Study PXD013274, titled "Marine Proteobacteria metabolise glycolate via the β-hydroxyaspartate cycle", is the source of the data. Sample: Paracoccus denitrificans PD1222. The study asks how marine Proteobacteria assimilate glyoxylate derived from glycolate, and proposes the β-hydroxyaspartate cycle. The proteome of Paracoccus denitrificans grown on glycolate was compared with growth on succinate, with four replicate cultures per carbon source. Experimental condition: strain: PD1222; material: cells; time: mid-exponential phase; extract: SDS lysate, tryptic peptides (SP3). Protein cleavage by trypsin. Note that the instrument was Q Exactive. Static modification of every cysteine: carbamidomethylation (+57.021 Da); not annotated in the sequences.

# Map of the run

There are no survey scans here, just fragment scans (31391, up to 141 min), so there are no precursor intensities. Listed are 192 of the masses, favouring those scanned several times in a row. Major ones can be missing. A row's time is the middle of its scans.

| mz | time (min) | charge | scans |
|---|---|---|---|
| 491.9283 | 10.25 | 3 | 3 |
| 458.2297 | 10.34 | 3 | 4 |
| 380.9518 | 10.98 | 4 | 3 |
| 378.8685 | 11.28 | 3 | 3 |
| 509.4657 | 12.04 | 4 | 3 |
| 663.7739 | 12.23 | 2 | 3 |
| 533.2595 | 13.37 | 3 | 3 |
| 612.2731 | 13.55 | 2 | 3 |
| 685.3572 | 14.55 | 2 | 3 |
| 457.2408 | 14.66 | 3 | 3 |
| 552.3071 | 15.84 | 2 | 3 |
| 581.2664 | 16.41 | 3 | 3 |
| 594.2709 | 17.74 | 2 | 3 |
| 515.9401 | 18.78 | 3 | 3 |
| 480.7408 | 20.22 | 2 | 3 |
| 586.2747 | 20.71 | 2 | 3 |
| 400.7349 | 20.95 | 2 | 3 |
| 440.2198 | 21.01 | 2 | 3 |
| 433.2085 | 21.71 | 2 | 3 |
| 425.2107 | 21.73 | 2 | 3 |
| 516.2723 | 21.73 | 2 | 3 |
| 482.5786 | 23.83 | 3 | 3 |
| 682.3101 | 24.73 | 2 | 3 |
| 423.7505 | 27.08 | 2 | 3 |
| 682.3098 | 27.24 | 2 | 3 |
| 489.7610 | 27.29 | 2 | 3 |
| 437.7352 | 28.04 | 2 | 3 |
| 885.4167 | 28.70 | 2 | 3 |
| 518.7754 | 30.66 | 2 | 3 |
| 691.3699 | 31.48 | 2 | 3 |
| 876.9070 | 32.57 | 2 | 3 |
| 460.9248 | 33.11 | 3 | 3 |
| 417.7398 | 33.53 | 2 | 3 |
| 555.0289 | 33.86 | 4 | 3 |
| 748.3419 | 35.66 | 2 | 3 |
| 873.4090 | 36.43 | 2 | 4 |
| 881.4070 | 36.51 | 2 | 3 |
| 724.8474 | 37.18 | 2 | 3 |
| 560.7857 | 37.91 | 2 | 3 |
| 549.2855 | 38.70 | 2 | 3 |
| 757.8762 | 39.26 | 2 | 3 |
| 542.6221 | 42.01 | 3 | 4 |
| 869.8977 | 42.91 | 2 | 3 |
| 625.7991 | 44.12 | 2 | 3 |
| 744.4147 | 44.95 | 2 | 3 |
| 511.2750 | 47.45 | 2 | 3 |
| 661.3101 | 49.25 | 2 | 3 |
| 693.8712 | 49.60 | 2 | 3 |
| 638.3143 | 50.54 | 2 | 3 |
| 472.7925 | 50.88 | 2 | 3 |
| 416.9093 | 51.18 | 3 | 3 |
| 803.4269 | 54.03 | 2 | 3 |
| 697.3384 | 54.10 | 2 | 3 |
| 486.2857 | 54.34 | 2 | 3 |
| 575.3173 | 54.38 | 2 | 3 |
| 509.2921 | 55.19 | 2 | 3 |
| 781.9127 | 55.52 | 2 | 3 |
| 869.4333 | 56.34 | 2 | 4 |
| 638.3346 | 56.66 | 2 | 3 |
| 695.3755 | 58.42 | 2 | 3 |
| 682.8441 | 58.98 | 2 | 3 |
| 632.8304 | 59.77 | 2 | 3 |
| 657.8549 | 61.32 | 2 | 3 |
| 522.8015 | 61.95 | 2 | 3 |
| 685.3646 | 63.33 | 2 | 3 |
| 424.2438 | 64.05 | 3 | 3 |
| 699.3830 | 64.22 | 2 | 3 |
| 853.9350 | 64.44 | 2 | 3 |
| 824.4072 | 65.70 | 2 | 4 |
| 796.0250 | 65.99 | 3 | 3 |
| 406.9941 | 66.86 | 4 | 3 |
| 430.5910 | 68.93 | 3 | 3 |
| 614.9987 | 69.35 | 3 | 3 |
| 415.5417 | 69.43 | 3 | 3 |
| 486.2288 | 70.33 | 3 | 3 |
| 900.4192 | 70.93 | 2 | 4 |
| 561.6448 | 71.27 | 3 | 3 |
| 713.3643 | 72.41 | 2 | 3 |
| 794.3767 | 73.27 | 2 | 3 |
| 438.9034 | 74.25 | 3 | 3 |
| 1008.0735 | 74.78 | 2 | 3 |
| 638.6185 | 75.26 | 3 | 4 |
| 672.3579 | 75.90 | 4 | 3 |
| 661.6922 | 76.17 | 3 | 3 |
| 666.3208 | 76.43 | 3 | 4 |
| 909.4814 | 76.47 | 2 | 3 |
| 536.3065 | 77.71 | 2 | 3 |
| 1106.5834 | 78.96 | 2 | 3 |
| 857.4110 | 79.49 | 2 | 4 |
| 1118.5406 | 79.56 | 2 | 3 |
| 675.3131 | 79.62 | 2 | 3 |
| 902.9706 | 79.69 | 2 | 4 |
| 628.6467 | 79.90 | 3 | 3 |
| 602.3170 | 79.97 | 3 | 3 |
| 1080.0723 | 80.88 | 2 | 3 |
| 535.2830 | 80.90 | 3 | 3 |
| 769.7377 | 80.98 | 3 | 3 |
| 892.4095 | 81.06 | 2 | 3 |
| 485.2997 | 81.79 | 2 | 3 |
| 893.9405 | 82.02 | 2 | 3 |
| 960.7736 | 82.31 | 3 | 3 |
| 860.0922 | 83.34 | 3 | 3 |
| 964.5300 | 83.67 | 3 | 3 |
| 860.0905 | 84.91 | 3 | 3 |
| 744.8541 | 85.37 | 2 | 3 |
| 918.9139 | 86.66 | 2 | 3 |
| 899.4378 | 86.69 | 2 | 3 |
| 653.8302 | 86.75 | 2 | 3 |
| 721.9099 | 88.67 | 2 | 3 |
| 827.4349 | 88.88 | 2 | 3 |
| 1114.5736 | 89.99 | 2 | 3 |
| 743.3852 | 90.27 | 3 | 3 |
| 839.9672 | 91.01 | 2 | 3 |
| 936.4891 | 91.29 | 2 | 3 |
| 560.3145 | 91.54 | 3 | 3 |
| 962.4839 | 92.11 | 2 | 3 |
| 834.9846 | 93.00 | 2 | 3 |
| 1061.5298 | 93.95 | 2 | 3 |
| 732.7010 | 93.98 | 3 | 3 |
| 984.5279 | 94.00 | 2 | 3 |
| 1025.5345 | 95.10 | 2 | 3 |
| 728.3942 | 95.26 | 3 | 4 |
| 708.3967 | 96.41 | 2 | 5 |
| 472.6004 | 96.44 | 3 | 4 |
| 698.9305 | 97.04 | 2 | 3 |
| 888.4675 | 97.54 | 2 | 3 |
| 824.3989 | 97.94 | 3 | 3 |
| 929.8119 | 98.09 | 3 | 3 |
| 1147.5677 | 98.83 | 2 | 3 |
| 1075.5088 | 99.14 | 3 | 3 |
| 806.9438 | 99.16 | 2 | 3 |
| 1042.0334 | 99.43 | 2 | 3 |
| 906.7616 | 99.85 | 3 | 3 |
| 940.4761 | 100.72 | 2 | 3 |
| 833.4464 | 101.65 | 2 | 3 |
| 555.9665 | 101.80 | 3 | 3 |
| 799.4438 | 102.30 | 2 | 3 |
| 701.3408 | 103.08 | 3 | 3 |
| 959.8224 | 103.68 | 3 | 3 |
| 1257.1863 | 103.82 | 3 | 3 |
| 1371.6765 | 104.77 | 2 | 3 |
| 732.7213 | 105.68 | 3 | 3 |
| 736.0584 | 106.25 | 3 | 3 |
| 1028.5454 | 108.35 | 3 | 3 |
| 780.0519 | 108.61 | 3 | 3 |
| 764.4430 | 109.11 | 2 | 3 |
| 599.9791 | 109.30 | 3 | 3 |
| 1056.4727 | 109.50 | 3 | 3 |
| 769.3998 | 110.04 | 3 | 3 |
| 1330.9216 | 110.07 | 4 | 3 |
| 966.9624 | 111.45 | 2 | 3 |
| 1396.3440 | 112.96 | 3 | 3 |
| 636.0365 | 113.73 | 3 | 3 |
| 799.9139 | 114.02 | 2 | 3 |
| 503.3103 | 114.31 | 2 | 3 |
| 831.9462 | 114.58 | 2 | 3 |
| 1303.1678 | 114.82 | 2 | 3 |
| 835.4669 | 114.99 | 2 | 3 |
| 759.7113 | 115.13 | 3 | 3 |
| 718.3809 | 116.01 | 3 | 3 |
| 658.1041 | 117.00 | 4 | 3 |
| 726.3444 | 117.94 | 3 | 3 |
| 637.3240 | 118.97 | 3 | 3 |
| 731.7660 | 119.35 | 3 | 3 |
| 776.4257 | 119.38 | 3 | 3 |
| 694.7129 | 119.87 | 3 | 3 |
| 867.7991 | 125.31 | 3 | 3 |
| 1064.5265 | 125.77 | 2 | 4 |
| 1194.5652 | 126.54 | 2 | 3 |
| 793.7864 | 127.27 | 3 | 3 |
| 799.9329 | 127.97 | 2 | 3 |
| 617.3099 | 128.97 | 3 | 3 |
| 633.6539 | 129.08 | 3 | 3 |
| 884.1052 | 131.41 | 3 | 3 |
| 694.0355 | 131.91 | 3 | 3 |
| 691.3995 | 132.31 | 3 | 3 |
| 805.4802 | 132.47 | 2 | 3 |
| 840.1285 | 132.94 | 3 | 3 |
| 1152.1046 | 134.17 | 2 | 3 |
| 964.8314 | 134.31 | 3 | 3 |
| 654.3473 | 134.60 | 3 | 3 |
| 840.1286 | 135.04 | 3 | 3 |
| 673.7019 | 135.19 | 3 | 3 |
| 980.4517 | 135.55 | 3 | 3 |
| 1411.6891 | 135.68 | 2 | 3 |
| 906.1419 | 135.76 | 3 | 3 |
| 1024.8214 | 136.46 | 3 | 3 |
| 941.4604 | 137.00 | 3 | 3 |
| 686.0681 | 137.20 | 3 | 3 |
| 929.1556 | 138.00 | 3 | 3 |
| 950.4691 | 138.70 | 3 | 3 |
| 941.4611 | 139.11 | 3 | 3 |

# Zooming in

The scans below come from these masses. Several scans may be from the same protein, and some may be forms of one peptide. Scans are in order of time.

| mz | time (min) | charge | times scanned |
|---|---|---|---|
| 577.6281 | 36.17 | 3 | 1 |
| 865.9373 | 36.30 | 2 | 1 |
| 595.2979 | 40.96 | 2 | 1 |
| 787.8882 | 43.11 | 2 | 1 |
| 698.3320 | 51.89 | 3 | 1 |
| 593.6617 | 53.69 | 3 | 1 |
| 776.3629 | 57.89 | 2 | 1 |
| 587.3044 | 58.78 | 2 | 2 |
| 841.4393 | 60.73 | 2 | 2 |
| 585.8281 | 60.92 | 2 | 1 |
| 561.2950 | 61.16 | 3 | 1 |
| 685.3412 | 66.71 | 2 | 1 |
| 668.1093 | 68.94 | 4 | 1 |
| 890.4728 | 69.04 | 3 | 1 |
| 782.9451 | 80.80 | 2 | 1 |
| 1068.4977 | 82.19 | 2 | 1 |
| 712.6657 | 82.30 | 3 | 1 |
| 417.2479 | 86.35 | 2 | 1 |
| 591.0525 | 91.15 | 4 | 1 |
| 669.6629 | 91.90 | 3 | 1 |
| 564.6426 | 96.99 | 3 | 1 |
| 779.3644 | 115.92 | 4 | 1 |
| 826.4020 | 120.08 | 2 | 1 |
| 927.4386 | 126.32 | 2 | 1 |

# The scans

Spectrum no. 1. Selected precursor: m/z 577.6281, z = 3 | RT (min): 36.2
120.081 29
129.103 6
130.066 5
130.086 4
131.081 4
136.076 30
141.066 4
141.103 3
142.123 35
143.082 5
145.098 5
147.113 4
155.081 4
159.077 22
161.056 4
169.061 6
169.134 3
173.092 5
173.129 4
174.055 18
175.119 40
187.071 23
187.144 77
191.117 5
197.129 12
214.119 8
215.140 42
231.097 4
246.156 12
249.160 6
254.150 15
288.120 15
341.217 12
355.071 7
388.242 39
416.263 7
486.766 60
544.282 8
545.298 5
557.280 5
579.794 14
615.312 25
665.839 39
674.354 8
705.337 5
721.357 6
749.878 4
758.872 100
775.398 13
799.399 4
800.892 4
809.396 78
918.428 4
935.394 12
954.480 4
Marked peaks: y1 = 175.119, y3 = 388.242, y9^2 = 486.766, y10^2 = 544.282, y11^2 = 579.794, y12^2 = 615.312, y13^2 = 665.839, y15^2 = 758.872, y16^2 = 809.396, b2 = 215.140, y5-17 = 557.280, y7-17 = 799.399, y14-18^2 = 721.357, b2-18 = 197.129, b3-18 = 254.150, a2 = 187.144, TG-28 internal = 131.081, TG-18 internal = 141.066, AA internal = 143.082, TA-28 internal = 145.098, TA-18 internal = 155.081, TG internal = 159.077, GE-18 internal = 169.061, TA internal = 173.092, GE internal = 187.071, ET internal = 231.097, TGE internal = 288.120
Ranking:
- ITGETAADGVELADGRR: 99%
Source protein: FAD-dependent pyridine nucleotide-disulfide oxidoreductase (Pden_2324, A1B4H1)

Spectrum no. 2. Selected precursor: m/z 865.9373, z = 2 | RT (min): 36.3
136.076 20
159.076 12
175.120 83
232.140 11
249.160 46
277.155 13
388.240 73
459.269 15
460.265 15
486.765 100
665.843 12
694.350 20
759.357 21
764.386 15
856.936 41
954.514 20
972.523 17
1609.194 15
Same neutral mass as scan 1, at another charge and at about the same time. Shared peaks include that scan's y1, y3, y9^2 and y13^2.
Marked peaks: y1 = 175.120, y3 = 388.240, y9 = 972.523, y9^2 = 486.765, y13^2 = 665.843, b8 = 759.357, y9-18 = 954.514, precursor-18^2 = 856.936, TG internal = 159.076
Ranking:
- ITGETAADGVELADGRR: 90%
Source protein: FAD-dependent pyridine nucleotide-disulfide oxidoreductase (Pden_2324, A1B4H1)

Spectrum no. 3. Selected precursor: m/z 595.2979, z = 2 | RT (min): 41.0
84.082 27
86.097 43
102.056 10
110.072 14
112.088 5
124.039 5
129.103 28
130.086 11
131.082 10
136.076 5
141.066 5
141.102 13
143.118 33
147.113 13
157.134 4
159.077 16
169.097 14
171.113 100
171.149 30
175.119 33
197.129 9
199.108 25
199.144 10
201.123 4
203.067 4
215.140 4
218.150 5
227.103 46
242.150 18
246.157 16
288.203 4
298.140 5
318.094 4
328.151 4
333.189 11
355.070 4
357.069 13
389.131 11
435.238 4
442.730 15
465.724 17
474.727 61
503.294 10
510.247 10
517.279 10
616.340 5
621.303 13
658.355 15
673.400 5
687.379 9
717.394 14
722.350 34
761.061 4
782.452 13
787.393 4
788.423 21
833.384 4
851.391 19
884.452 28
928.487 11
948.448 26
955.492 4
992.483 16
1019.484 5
Marked peaks: y1 = 175.119, y2 = 288.203, y3 = 435.238, y5 = 621.303, y6 = 722.350, y7 = 851.391, y8 = 948.448, y8^2 = 474.727, y9 = 1019.484, y9^2 = 510.247, b2 = 171.113, b3 = 242.150, y6-64 = 658.355, y7-64 = 787.393, y7-18 = 833.384, y8-64 = 884.452, y8-64^2 = 442.730, y8-18^2 = 465.724, a2 = 143.118, AP-28 internal = 141.102, AP internal = 169.097, PE-28 internal = 199.108, PE internal = 227.103, APE internal = 298.140, PET internal = 328.151, imm(L/I) = 86.097, imm(E) = 102.056, imm(R-17) = 112.088
Ranking:
- VAAPETADM[+15.9949]IR: 99%
Source protein: FAD-dependent pyridine nucleotide-disulfide oxidoreductase (Pden_2324, A1B4H1)
Probable second peptide in the scan: VVGM[+15.9949]AGVLDSAR (2+, m/z 595.81): b2 = 199.144, y2 = 246.157, y3 = 333.189, y7 = 717.394, y8 = 788.423, y10 = 992.483

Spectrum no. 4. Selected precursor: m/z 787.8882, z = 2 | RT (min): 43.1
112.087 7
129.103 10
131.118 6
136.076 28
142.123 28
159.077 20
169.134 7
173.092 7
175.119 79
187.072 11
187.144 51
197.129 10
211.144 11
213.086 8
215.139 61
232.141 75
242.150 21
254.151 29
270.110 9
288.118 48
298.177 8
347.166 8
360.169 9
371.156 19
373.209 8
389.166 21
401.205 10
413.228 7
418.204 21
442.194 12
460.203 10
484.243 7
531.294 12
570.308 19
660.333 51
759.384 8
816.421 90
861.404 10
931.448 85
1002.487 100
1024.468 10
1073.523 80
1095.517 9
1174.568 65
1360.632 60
Compared with scan 2, the neutral mass is about 156.10 Da lighter. The peaks in common include that scan's y1. Shifted by that mass: scan 2's y3 to 232.141 (y2 here), y9 to 816.421 (y8 here).
Marked peaks: y1 = 175.119, y2 = 232.141, y3 = 347.166, y4 = 418.204, y5 = 531.294, y6 = 660.333, y8 = 816.421, y9 = 931.448, y10 = 1002.487, y11 = 1073.523, y12 = 1174.568, y14 = 1360.632, b2 = 215.139, b4 = 401.205, b2-18 = 197.129, b3-18 = 254.151, b5-18 = 484.243, a2 = 187.144, a4 = 373.209, TG internal = 159.077, TA internal = 173.092, GE internal = 187.072, TGE-18 internal = 270.110, TGE internal = 288.118, TGET internal = 389.166, imm(R-17) = 112.087
Ranking:
- ITGETAADGVELADGR: 99%
Source protein: FAD-dependent pyridine nucleotide-disulfide oxidoreductase (Pden_2324, A1B4H1)

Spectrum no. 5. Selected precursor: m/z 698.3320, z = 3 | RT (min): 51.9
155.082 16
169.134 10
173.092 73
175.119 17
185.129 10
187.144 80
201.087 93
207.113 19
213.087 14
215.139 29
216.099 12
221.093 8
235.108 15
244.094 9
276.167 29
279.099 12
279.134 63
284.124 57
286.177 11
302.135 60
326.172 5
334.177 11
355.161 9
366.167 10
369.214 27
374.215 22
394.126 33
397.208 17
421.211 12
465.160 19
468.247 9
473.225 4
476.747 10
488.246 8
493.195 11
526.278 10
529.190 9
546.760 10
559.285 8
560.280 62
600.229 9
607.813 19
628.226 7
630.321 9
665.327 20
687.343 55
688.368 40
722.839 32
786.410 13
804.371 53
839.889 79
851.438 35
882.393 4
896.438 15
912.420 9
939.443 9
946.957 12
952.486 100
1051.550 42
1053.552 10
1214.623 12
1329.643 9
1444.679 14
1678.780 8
Marked peaks: y1 = 175.119, y4 = 374.215, y6 = 560.280, y7 = 688.368, y8 = 851.438, y9 = 952.486, y9^2 = 476.747, y10 = 1051.550, y10^2 = 526.278, y11 = 1214.623, y11^2 = 607.813, y12 = 1329.643, y12^2 = 665.327, y13 = 1444.679, y13^2 = 722.839, y14^2 = 804.371, y15 = 1678.780, y15^2 = 839.889, y16^2 = 896.438, y17^2 = 946.957, b2 = 201.087, b3 = 302.135, b3-18 = 284.124, b4-18 = 397.208, b5-18 = 468.247, a2 = 173.092, IA internal = 185.129, TI-28 internal = 187.144, AY-28 internal = 207.113, TI internal = 215.139, AY internal = 235.108, YD internal = 279.099, TIA internal = 286.177, YDD internal = 394.126, AYDD internal = 465.160, DDYV internal = 493.195
Ranking:
- AETIAYDDYVTYKGEAGAR: 99%
Source protein: Ribosome-binding ATPase YchF (ychF, A1AYV4)
Probable second peptide in the scan: FPDLAHSGSPTAQVGAAPDTR (3+, m/z 699.01): y2 = 276.167, y4 = 488.246, y5 = 559.285, y6 = 630.321, y7 = 687.343, y8 = 786.410, b9 = 912.420

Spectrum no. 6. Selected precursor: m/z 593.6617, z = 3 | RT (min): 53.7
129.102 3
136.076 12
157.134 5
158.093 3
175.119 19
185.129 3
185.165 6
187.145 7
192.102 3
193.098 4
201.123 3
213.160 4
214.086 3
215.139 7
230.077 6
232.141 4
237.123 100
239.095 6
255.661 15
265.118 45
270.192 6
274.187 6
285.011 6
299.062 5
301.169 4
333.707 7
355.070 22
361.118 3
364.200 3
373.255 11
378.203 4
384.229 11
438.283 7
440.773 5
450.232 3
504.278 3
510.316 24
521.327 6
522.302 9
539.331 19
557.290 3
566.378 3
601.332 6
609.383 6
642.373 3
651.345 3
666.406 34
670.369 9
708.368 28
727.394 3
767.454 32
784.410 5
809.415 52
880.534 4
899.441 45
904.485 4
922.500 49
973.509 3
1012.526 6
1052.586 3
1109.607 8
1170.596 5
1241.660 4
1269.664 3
Marked peaks: y1 = 175.119, y2 = 274.187, y3 = 373.255, y4 = 510.316, y4^2 = 255.661, y5 = 609.383, y6 = 666.406, y6^2 = 333.707, y7 = 767.454, y7^2 = 384.229, y8 = 880.534, y8^2 = 440.773, y10 = 1052.586, y11 = 1109.607, b2 = 270.192, b4 = 438.283, b5 = 539.331, b6 = 670.369, b7 = 727.394, b7^2 = 364.200, b8 = 784.410, b9 = 899.441, b10 = 1012.526, b11^2 = 557.290, b12 = 1170.596, b13 = 1269.664, y1-17 = 158.093, b5-17 = 522.302, a6 = 642.373, a13 = 1241.660, LT-28 internal = 187.145, LT internal = 215.139, GGD internal = 230.077, MGGD internal = 361.118
Ranking:
- RLPATMGGDLTGVHVVR: 99%
Source protein: FAD-dependent pyridine nucleotide-disulfide oxidoreductase (Pden_2324, A1B4H1)
Probable second peptide in the scan: TYLTGEYALR (2+, m/z 593.81): b2 = 265.118, b3 = 378.203, y5 = 651.345, y6 = 708.368, y7 = 809.415, y8 = 922.500

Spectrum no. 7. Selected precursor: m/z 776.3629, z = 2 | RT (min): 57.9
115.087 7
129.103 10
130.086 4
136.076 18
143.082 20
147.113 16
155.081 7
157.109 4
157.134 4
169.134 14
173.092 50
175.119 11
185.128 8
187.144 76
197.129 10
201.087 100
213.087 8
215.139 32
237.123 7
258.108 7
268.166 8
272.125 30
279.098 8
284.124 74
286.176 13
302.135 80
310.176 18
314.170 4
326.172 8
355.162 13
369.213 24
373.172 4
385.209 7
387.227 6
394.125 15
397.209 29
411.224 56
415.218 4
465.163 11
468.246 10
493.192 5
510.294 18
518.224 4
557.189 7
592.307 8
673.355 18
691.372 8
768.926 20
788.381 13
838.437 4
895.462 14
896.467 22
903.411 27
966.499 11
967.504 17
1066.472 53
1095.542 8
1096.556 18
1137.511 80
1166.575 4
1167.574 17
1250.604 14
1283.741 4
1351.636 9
Relative to scan 5, this peptide measures about 541.26 Da lighter. The peaks in common include that scan's b2 and b3. Shifted by that mass: that scan's y8 to 310.176 (y2 here), y9 to 411.224 (y3 here), y10 to 510.294 (y4 here), y11 to 673.355 (y5 here), y12 to 788.381 (y6 here).
Marked peaks: y1 = 147.113, y2 = 310.176, y3 = 411.224, y4 = 510.294, y5 = 673.355, y6 = 788.381, y7 = 903.411, y8 = 1066.472, y9 = 1137.511, y10 = 1250.604, y11 = 1351.636, b2 = 201.087, b3 = 302.135, b4 = 415.218, y1-18 = 129.103, y1-17 = 130.086, b3-18 = 284.124, b4-18 = 397.209, b5-18 = 468.246, a2 = 173.092, a4 = 387.227, IA-28 internal = 157.134, IA internal = 185.128, TI-28 internal = 187.144, TI-18 internal = 197.129, TI internal = 215.139, TIA-18 internal = 268.166, YD internal = 279.098, TIA internal = 286.176, YDD internal = 394.125, AYDD internal = 465.163, DDYV internal = 493.192, YDDY internal = 557.189, imm(Y) = 136.076
Ranking:
- AETIAYDDYVTYK: 99%
Source protein: Ribosome-binding ATPase YchF (ychF, A1AYV4)

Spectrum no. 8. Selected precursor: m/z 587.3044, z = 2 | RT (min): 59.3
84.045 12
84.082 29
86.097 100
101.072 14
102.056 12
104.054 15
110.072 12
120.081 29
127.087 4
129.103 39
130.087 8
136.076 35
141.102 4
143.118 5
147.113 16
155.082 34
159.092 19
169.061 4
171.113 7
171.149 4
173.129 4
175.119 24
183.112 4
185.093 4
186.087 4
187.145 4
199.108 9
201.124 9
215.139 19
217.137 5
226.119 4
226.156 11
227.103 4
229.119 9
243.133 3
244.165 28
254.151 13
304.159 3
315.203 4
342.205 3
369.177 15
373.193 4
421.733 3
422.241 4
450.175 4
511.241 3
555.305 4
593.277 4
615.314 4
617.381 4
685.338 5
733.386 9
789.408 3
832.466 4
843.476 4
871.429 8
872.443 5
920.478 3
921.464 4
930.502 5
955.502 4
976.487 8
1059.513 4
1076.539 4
Marked peaks: y1 = 147.113, y2 = 244.165, y3 = 315.203, y5 = 593.277, y10 = 1076.539, b2 = 155.082, b3 = 254.151, b4 = 369.177, y1-18 = 129.103, y1-17 = 130.087, y10-17 = 1059.513, a2 = 127.087, a3 = 226.156, precursor-64^2 = 555.305, imm(K-17) = 84.082, imm(L/I) = 86.097, imm(M) = 104.054
Ranking:
- PGVDVIM[+15.9949]MAPK: 90%
Source protein: Ketol-acid reductoisomerase (NADP(+)) (ilvC, A1B2W3)

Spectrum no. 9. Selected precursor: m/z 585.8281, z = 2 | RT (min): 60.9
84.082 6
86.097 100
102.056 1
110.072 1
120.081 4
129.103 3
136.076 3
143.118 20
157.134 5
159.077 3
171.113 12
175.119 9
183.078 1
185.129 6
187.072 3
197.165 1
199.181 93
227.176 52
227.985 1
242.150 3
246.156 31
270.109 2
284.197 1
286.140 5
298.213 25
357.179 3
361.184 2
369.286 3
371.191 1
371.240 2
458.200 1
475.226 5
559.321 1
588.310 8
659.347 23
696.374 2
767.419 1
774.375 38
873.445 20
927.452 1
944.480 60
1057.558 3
Marked peaks: y1 = 175.119, y2 = 246.156, y3 = 361.184, y4 = 475.226, y5 = 588.310, y6 = 659.347, y7 = 774.375, y8 = 873.445, y9 = 944.480, y10 = 1057.558, b2 = 227.176, b3 = 298.213, y4-17 = 458.200, y9-17 = 927.452, a2 = 199.181, AV-28 internal = 143.118, IA-28 internal = 157.134, DA-28 internal = 159.077, AV internal = 171.113, IA internal = 185.129, DA internal = 187.072, IAV internal = 284.197, AVD internal = 286.140, AVDA internal = 357.179, imm(L/I) = 86.097
Ranking:
- LIAVDALNDAR: 99%
Source protein: FAD-dependent pyridine nucleotide-disulfide oxidoreductase (Pden_2324, A1B4H1)

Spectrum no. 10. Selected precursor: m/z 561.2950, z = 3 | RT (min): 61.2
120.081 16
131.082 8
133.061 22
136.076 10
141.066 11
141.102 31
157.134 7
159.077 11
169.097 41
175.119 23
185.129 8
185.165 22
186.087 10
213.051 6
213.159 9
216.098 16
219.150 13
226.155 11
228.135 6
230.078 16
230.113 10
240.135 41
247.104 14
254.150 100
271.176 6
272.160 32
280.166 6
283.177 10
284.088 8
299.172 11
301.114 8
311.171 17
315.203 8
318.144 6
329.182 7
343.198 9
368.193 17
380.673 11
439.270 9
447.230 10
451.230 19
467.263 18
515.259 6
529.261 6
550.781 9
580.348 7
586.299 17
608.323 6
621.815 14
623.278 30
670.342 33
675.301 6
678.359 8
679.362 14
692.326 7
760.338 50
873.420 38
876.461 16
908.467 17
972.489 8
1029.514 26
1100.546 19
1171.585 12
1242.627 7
Marked peaks: y1 = 175.119, y3 = 451.230, y5 = 623.278, y6 = 760.338, y6^2 = 380.673, y7 = 873.420, y8 = 972.489, y9 = 1029.514, y9^2 = 515.259, y10 = 1100.546, y10^2 = 550.781, y11 = 1171.585, y11^2 = 586.299, y12 = 1242.627, y12^2 = 621.815, y13^2 = 670.342, b2 = 159.077, b3 = 272.160, b4 = 343.198, b2-18 = 141.066, b3-18 = 254.150, a2 = 131.082, a4 = 315.203, AP-28 internal = 141.102, LA-28 internal = 157.134, AP internal = 169.097, LA internal = 185.129, VI-28 internal = 185.165, VI internal = 213.159, AGV internal = 228.135, APA internal = 240.135, AAGV internal = 299.172, APAA internal = 311.171, PAAAG internal = 368.193, PAAAGV internal = 467.263, imm(F) = 120.081
Ranking:
- GTLAPAAAGVIHGDFER: 99%
Source protein: Ribosome-binding ATPase YchF (ychF, A1AYV4)

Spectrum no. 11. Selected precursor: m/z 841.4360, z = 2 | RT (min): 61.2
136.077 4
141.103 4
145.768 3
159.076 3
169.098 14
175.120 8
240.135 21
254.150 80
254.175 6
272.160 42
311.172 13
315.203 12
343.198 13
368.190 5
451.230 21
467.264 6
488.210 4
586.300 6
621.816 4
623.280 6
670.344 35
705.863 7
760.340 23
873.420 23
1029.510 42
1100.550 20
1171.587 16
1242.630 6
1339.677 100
The same neutral mass as scan 10, in a different charge state and at about the same time. The peaks in common include scan 10's y7, y9, y10, y11, y11^2, y12, y12^2 and y13^2.
Marked peaks: y1 = 175.120, y3 = 451.230, y5 = 623.280, y6 = 760.340, y7 = 873.420, y9 = 1029.510, y10 = 1100.550, y11 = 1171.587, y11^2 = 586.300, y12 = 1242.630, y12^2 = 621.816, y13 = 1339.677, y13^2 = 670.344, y14^2 = 705.863, b2 = 159.076, b3 = 272.160, b4 = 343.198, b3-18 = 254.150, a4 = 315.203, AP-28 internal = 141.103, AP internal = 169.098, APA internal = 240.135, APAA internal = 311.172, PAAAGV internal = 467.264
Ranking:
- GTLAPAAAGVIHGDFER: 99%
Source protein: Ribosome-binding ATPase YchF (ychF, A1AYV4)

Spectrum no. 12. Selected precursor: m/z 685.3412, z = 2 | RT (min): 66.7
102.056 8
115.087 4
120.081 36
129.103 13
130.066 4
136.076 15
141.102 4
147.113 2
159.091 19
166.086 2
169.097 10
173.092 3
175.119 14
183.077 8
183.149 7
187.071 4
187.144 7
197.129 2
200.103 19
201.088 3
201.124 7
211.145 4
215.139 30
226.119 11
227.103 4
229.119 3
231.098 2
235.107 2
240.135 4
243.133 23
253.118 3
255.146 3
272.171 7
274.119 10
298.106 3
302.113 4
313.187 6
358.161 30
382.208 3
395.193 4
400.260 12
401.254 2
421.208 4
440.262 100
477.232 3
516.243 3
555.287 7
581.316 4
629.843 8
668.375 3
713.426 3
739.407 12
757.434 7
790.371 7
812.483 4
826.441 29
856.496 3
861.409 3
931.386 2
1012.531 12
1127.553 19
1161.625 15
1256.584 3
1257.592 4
Marked peaks: y1 = 175.119, y2 = 272.171, y4 = 440.262, y5 = 555.287, y6 = 668.375, y7 = 739.407, y8 = 826.441, y9 = 1012.531, y10 = 1127.553, y11 = 1256.584, b2 = 243.133, b3 = 358.161, y2-17 = 255.146, a2 = 215.139, PA-28 internal = 141.102, PA internal = 169.097, LD-28 internal = 201.124, LD internal = 229.119, WS internal = 274.119, DW internal = 302.113, imm(E) = 102.056, imm(W) = 159.091, y11 isotope = 1257.592
Ranking:
- IEDWSALDPAPR: 99%
Source protein: Plasmid pRiA4b ORF-3 family protein (Pden_3157, A1B6U4)

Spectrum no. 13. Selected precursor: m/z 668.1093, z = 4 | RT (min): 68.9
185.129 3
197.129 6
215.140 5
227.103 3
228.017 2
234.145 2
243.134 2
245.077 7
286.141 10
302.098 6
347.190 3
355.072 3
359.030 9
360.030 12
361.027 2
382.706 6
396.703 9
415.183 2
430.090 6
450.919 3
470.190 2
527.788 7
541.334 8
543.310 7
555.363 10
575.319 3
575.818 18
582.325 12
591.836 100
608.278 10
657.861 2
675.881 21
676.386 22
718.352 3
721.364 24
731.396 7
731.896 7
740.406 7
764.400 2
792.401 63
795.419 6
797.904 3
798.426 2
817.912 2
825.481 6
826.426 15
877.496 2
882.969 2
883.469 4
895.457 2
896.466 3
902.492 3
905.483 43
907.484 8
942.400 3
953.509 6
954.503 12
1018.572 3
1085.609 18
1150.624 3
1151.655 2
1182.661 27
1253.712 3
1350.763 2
Marked peaks: y2 = 234.145, y5 = 541.334, y9 = 1085.609, y9^2 = 543.310, y10 = 1182.661, y10^2 = 591.836, y11 = 1253.712, y12 = 1350.763, y12^2 = 675.881, y12^3 = 450.919, y13^2 = 740.406, y14^2 = 797.904, y15^2 = 826.426, y16^2 = 882.969, y22^3 = 764.400, b2 = 185.129, b7 = 608.278, b8 = 721.364, b9 = 792.401, b9^2 = 396.703, b10 = 905.483, b11 = 1018.572, y13-18^2 = 731.396, y13-17^2 = 731.896, y15-17^2 = 817.912, EP internal = 227.103, DE internal = 245.077, IGD internal = 286.141, GDE internal = 302.098, IGDE internal = 415.183, y12^2 isotope = 676.386, y16^2 isotope = 883.469
Ranking:
- ALGHDGGIAIIGDEPAPPYQRPPLSK: 99%
Source protein: FAD-dependent pyridine nucleotide-disulfide oxidoreductase (Pden_2324, A1B4H1)

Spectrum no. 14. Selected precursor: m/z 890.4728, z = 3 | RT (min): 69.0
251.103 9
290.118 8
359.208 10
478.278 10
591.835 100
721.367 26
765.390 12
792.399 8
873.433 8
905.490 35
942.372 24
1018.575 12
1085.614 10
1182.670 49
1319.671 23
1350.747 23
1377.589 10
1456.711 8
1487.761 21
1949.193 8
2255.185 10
Same neutral mass as scan 13, at another charge and at about the same time. The peaks in common include scan 13's b8, b9, b10, b11, y9, y10, y10^2 and y12.
Marked peaks: y9 = 1085.614, y10 = 1182.670, y10^2 = 591.835, y12 = 1350.747, b8 = 721.367, b9 = 792.399, b10 = 905.490, b11 = 1018.575, b14 = 1319.671, b16 = 1487.761
Ranking:
- ALGHDGGIAIIGDEPAPPYQRPPLSK: 90%
Source protein: FAD-dependent pyridine nucleotide-disulfide oxidoreductase (Pden_2324, A1B4H1)

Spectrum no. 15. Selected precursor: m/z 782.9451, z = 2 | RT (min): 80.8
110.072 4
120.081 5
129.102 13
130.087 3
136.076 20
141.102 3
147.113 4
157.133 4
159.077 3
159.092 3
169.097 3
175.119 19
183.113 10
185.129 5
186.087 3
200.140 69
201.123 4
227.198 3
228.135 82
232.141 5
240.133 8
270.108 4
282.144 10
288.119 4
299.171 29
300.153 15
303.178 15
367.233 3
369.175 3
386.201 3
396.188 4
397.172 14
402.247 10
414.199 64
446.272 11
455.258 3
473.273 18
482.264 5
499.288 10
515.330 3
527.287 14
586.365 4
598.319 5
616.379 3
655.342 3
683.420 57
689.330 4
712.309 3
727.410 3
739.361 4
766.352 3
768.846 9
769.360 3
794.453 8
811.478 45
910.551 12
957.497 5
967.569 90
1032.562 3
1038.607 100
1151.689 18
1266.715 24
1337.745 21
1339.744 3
Marked peaks: y1 = 175.119, y2 = 232.141, y3 = 303.178, y4 = 402.247, y5 = 515.330, y6 = 586.365, y7 = 683.420, y8 = 811.478, y9 = 910.551, y10 = 967.569, y11 = 1038.607, y12 = 1151.689, y13 = 1266.715, y14 = 1337.745, b2 = 228.135, b3 = 299.171, b4 = 414.199, b5 = 527.287, b6 = 598.319, b7 = 655.342, y8-17 = 794.453, b3-17 = 282.144, b4-18 = 396.188, b4-17 = 397.172, a2 = 200.140, a4 = 386.201, a5 = 499.288, PA-28 internal = 141.102, LA-28 internal = 157.133, PA internal = 169.097, LA internal = 185.129, LAD internal = 300.153
Ranking:
- NLADIAGVQPALVAGR: 99%
Source protein: FAD-dependent pyridine nucleotide-disulfide oxidoreductase (Pden_2324, A1B4H1)

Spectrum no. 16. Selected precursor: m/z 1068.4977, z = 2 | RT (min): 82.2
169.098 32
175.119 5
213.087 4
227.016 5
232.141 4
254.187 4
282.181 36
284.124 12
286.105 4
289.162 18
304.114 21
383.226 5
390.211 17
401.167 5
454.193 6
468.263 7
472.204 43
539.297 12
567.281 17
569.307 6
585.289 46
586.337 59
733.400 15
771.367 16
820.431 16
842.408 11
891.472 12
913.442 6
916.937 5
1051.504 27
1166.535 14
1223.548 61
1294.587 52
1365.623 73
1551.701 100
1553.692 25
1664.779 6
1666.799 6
Marked peaks: y1 = 175.119, y2 = 232.141, y3 = 289.162, y4 = 390.211, y6 = 586.337, y7 = 733.400, y8 = 820.431, y9 = 891.472, y10 = 1051.504, y11 = 1166.535, y12 = 1223.548, y13 = 1294.587, y14 = 1365.623, y15 = 1551.701, y16 = 1664.779, y18^2 = 916.937, b3 = 304.114, b4 = 401.167, b5 = 472.204, b6 = 585.289, b7 = 771.367, b8 = 842.408, b9 = 913.442, y6-17 = 569.307, b3-18 = 286.105, b5-18 = 454.193, b6-18 = 567.281, PA internal = 169.098, DP internal = 213.087, PAI internal = 282.181, DPA internal = 284.124, PAIW internal = 468.263, PAIWA internal = 539.297
Ranking:
- TSDPAIWAAGDCASFPVTGGR: 99%
Source protein: FAD-dependent pyridine nucleotide-disulfide oxidoreductase (Pden_2324, A1B4H1)

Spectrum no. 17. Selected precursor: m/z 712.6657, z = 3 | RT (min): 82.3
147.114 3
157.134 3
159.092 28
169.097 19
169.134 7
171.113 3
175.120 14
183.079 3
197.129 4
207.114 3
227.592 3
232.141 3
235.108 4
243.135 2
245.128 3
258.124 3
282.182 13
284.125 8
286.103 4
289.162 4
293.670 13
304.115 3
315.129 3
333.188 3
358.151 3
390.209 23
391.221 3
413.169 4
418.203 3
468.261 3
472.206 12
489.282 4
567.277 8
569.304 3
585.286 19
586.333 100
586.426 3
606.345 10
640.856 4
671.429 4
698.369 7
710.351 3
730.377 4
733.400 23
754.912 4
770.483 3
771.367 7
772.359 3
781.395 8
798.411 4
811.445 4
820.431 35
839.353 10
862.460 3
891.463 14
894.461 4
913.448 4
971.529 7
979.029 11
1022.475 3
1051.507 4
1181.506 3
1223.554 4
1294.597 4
The same neutral mass as scan 16, in a different charge state and at about the same time. Shared peaks include scan 16's y4, y6, y7, y8, y9, y10, y12 and y13.
Marked peaks: y1 = 175.120, y2 = 232.141, y3 = 289.162, y4 = 390.209, y5 = 489.282, y6 = 586.333, y6^2 = 293.670, y7 = 733.400, y8 = 820.431, y9 = 891.463, y10 = 1051.507, y12 = 1223.554, y13 = 1294.597, b3 = 304.115, b5 = 472.206, b6 = 585.286, b7 = 771.367, b9 = 913.448, y6-17 = 569.304, b3-18 = 286.103, b6-18 = 567.277, PA internal = 169.097, PV-28 internal = 169.134, PV internal = 197.129, SF-28 internal = 207.114, SF internal = 235.108, FP internal = 245.128, WA internal = 258.124, PAI internal = 282.182, DPA internal = 284.125, AAGD internal = 315.129, PAIW internal = 468.261, imm(W) = 159.092
Ranking:
- TSDPAIWAAGDCASFPVTGGR: 99%
Source protein: FAD-dependent pyridine nucleotide-disulfide oxidoreductase (Pden_2324, A1B4H1)

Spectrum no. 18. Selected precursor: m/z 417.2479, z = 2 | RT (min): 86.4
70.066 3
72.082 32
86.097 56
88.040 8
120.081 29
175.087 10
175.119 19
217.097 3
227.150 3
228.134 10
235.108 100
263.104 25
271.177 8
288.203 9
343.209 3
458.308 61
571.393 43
Marked peaks: y1 = 175.119, y2 = 288.203, y4 = 458.308, y5 = 571.393, b2 = 263.104, y2-17 = 271.177, a1 = 88.040, a2 = 235.108, imm(L/I) = 86.097, imm(F) = 120.081
Ranking:
- DFLGIIR: 98%
Source protein: Plasmid pRiA4b ORF-3 family protein (Pden_3157, A1B6U4)

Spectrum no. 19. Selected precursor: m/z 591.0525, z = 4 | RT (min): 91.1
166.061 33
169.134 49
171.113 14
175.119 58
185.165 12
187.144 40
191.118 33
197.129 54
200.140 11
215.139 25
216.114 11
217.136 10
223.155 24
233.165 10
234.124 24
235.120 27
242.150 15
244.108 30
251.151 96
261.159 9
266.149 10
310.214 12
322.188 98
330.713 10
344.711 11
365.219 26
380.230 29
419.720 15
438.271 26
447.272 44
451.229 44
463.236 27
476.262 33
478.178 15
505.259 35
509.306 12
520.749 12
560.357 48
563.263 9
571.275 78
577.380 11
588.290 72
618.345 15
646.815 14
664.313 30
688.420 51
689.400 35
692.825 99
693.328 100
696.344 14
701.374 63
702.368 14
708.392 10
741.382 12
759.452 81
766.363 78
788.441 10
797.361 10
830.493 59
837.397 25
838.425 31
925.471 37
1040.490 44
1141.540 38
Marked peaks: y1 = 175.119, y2 = 322.188, y3 = 451.229, y4 = 588.290, y5 = 701.374, y6 = 838.425, y6^2 = 419.720, y7 = 925.471, y7^2 = 463.236, y8 = 1040.490, y8^2 = 520.749, y9 = 1141.540, y9^2 = 571.275, y10^2 = 664.313, y11^2 = 692.825, y12^2 = 766.363, y14^2 = 837.397, b2 = 251.151, b4 = 447.272, b5 = 560.357, b6 = 688.420, b6^2 = 344.711, b7 = 759.452, b7^2 = 380.230, b8 = 830.493, a2 = 223.155, PV-28 internal = 169.134, PV internal = 197.129, GW-28 internal = 216.114, HP internal = 235.120, LQ internal = 242.150, GW internal = 244.108, PVL internal = 310.214, PVLQ internal = 438.271, PVLQA internal = 509.306, y11^2 isotope = 693.328
Ranking:
- LHPVLQAAFGWTDSHLHEFR: 99%
Source protein: Plasmid pRiA4b ORF-3 family protein (Pden_3157, A1B6U4)

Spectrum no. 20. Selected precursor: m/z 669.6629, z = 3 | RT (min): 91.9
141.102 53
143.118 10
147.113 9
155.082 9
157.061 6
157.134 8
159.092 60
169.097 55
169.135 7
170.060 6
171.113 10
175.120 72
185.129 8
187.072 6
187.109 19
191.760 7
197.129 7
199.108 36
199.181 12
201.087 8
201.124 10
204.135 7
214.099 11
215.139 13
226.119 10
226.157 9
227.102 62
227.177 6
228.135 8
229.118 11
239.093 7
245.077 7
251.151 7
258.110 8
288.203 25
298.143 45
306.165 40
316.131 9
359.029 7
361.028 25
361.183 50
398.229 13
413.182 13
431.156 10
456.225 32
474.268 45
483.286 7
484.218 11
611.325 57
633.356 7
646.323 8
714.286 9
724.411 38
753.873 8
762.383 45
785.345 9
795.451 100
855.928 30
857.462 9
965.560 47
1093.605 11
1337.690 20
Marked peaks: y1 = 175.120, y3 = 361.183, y4 = 474.268, y5 = 611.325, y5^2 = 306.165, y6 = 724.411, y7 = 795.451, y7^2 = 398.229, y9 = 965.560, y9^2 = 483.286, y10 = 1093.605, y12 = 1337.690, y13^2 = 762.383, b2 = 169.097, b3 = 298.143, b4 = 484.218, y13-17^2 = 753.873, a2 = 141.102, a4 = 456.225, GI-28 internal = 143.118, IA-28 internal = 157.134, GI internal = 171.113, IA internal = 185.129, GE internal = 187.072, PE-28 internal = 199.108, PE internal = 227.102, DE internal = 245.077, LH internal = 251.151, EQ internal = 258.110, EW internal = 316.131, PEW internal = 413.182, WDE internal = 431.156, PEWWD internal = 714.286, imm(W) = 159.092
Ranking:
- APEWWDEQGIALHLGER: 99%
Source protein: FAD-dependent pyridine nucleotide-disulfide oxidoreductase (Pden_2324, A1B4H1)

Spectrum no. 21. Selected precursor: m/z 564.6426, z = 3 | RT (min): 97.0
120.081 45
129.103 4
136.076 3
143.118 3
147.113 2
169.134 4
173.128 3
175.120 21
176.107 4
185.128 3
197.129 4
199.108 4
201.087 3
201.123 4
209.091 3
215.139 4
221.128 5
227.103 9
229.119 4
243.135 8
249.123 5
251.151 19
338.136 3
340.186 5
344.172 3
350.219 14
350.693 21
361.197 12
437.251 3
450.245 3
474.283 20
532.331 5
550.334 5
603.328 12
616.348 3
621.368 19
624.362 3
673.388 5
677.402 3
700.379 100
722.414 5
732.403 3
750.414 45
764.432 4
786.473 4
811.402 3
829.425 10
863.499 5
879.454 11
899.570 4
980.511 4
Marked peaks: y1 = 175.120, y2 = 361.197, y3 = 474.283, y4 = 603.328, y5 = 700.379, y5^2 = 350.693, y6 = 829.425, b2 = 251.151, b3 = 350.219, b4 = 437.251, b5 = 550.334, b6 = 621.368, b7 = 750.414, b8 = 863.499, y2-17 = 344.172, b7-18 = 732.403, SL-28 internal = 173.128, LA internal = 185.128, EP-28 internal = 199.108, AE internal = 201.087, SL internal = 201.123, EP-18 internal = 209.091, EI-28 internal = 215.139, EP internal = 227.103, EI internal = 243.135, IEP internal = 340.186
Ranking:
- LHVSLAEIEPEIWR: 99%
Source protein: Plasmid pRiA4b ORF-3 family protein (Pden_3157, A1B6U4)

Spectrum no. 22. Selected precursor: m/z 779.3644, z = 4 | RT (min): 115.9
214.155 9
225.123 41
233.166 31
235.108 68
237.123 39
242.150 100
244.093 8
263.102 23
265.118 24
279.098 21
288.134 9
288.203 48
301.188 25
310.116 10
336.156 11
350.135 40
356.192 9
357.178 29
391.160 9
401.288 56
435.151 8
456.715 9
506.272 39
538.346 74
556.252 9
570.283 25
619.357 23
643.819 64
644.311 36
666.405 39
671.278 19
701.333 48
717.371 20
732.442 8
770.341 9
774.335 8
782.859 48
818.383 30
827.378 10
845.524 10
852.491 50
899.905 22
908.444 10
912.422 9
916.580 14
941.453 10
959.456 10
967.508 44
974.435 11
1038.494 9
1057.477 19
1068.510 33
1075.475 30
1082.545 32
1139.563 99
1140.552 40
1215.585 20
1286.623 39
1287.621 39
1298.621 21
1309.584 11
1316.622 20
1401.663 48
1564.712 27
Marked peaks: y2 = 288.203, y3 = 401.288, y4 = 538.346, y5 = 666.405, y6 = 852.491, y7 = 967.508, y8 = 1082.545, y9 = 1139.563, y9^2 = 570.283, y10 = 1286.623, y10^2 = 643.819, y11 = 1401.663, y11^2 = 701.333, y12 = 1564.712, y12^2 = 782.859, y13^2 = 818.383, y14^2 = 899.905, b2 = 242.150, b3 = 357.178, b8 = 912.422, b8^2 = 456.715, b10 = 1068.510, b11 = 1215.585, b12 = 1316.622, b2-17 = 225.123, b12-18 = 1298.621, a2 = 214.155, YA internal = 235.108, TY-28 internal = 237.123, QD internal = 244.093, DF internal = 263.102, TY internal = 265.118, YD internal = 279.098, GHD internal = 310.116, TYA internal = 336.156, AYD internal = 350.135, QDF internal = 391.160, DFGD internal = 435.151, y10 isotope = 1287.621
Ranking:
- LQDFVGHDVGFTYAYDFGDDWQHLIR: 99%
Source protein: Plasmid pRiA4b ORF-3 family protein (Pden_3157, A1B6U4)

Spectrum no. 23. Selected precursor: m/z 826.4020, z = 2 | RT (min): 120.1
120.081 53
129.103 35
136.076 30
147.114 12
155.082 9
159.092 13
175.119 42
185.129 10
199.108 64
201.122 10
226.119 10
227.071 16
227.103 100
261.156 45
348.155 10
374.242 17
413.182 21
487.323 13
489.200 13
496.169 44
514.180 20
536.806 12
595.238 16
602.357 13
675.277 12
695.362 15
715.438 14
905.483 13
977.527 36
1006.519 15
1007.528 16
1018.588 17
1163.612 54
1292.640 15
Marked peaks: y1 = 147.114, y2 = 261.156, y3 = 374.242, y4 = 487.323, y5 = 602.357, y6 = 715.438, y8 = 977.527, y9 = 1163.612, y10 = 1292.640, y11^2 = 695.362, b4 = 489.200, b5 = 675.277, y1-18 = 129.103, PEW internal = 413.182, imm(F) = 120.081, imm(W) = 159.092
Ranking:
- FDPEWFDLDLINK: 99%
Source protein: Plasmid pRiA4b ORF-3 family protein (Pden_3157, A1B6U4)

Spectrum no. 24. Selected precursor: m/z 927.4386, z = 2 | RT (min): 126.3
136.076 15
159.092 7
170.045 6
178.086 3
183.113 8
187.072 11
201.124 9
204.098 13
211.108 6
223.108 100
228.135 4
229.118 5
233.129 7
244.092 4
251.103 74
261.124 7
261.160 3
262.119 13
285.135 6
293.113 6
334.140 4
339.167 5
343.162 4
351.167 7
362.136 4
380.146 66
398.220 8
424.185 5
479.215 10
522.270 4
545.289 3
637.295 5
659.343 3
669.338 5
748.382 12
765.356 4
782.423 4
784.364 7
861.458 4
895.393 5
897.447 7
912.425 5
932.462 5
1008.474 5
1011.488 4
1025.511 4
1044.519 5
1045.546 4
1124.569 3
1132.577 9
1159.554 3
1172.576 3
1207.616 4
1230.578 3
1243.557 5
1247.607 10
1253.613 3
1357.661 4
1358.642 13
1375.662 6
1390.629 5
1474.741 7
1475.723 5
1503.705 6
Marked peaks: y2 = 204.098, y3 = 351.167, y6 = 748.382, y7 = 861.458, y10 = 1132.577, y11 = 1247.607, y12 = 1375.662, y13 = 1474.741, b2 = 251.103, b3 = 380.146, b4 = 479.215, b11 = 1243.557, b12 = 1390.629, b13 = 1503.705, y2-17 = 187.072, y3-17 = 334.140, y11-17 = 1230.578, y12-18 = 1357.661, y12-17 = 1358.642, b3-18 = 362.136, a2 = 223.108, a13 = 1475.723, EV-28 internal = 201.124, EV-18 internal = 211.108, VQ internal = 228.135, EV internal = 229.118, QD internal = 244.092, FL internal = 261.160, FN internal = 262.119, HF internal = 285.135, YE internal = 293.113, VQD internal = 343.162, LHF internal = 398.220, FLFN internal = 522.270, HFLF internal = 545.289, imm(Y) = 136.076
Ranking:
- SYEVQDGDVLHFLFNA: 99%
Source protein: Ribosome-binding ATPase YchF (ychF, A1AYV4)

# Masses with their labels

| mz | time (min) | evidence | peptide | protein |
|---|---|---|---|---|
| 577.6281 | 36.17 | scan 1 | ITGETAADGVELADGRR | FAD-dependent pyridine nucleotide-disulfide oxidoreductase (A1B4H1) |
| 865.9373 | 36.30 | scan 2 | ITGETAADGVELADGRR | FAD-dependent pyridine nucleotide-disulfide oxidoreductase (A1B4H1) |
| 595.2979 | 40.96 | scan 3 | VAAPETADM[+15.9949]IR | FAD-dependent pyridine nucleotide-disulfide oxidoreductase (A1B4H1) |
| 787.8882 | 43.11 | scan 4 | ITGETAADGVELADGR | FAD-dependent pyridine nucleotide-disulfide oxidoreductase (A1B4H1) |
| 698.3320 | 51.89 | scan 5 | AETIAYDDYVTYKGEAGAR | ychF |
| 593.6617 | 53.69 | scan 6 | RLPATMGGDLTGVHVVR | FAD-dependent pyridine nucleotide-disulfide oxidoreductase (A1B4H1) |
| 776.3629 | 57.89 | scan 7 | AETIAYDDYVTYK | ychF |
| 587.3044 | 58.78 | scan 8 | PGVDVIM[+15.9949]MAPK | ilvC |
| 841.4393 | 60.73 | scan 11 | GTLAPAAAGVIHGDFER | ychF |
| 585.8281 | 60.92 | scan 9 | LIAVDALNDAR | FAD-dependent pyridine nucleotide-disulfide oxidoreductase (A1B4H1) |
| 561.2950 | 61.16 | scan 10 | GTLAPAAAGVIHGDFER | ychF |
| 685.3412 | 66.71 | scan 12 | IEDWSALDPAPR | Plasmid pRiA4b ORF-3 family protein (A1B6U4) |
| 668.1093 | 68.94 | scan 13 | ALGHDGGIAIIGDEPAPPYQRPPLSK | FAD-dependent pyridine nucleotide-disulfide oxidoreductase (A1B4H1) |
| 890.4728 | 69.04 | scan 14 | ALGHDGGIAIIGDEPAPPYQRPPLSK | FAD-dependent pyridine nucleotide-disulfide oxidoreductase (A1B4H1) |
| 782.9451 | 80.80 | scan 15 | NLADIAGVQPALVAGR | FAD-dependent pyridine nucleotide-disulfide oxidoreductase (A1B4H1) |
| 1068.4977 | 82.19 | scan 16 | TSDPAIWAAGDCASFPVTGGR | FAD-dependent pyridine nucleotide-disulfide oxidoreductase (A1B4H1) |
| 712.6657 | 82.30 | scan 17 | TSDPAIWAAGDCASFPVTGGR | FAD-dependent pyridine nucleotide-disulfide oxidoreductase (A1B4H1) |
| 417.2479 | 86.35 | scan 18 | DFLGIIR | Plasmid pRiA4b ORF-3 family protein (A1B6U4) |
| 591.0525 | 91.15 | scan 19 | LHPVLQAAFGWTDSHLHEFR | Plasmid pRiA4b ORF-3 family protein (A1B6U4) |
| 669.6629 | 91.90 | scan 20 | APEWWDEQGIALHLGER | FAD-dependent pyridine nucleotide-disulfide oxidoreductase (A1B4H1) |
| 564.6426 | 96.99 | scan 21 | LHVSLAEIEPEIWR | Plasmid pRiA4b ORF-3 family protein (A1B6U4) |
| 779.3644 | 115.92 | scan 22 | LQDFVGHDVGFTYAYDFGDDWQHLIR | Plasmid pRiA4b ORF-3 family protein (A1B6U4) |
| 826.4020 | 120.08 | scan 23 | FDPEWFDLDLINK | Plasmid pRiA4b ORF-3 family protein (A1B6U4) |
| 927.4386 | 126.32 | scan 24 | SYEVQDGDVLHFLFNA | ychF |

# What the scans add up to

- Scans 1, 2, 3, 4, 6, 9, 13, 14, 15, 16, 17 and 20: 9 peptides of FAD-dependent pyridine nucleotide-disulfide oxidoreductase (Pden_2324, A1B4H1). These scans cover residues 21-46, 62-78, 111-143, 181-191, 210-226, 264-284 and 357-367 of its 398 residues.
- Scans 5, 7, 10, 11 and 24: 4 peptides of Ribosome-binding ATPase YchF (ychF, A1AYV4). These scans cover residues 300-316, 321-339 and 350-365 of its 365 residues.
- Scans 12, 18, 19, 21, 22 and 23: 6 peptides of Plasmid pRiA4b ORF-3 family protein (Pden_3157, A1B6U4). These scans cover residues 10-23, 36-55, 84-121, 145-151 and 169-181 of its 205 residues.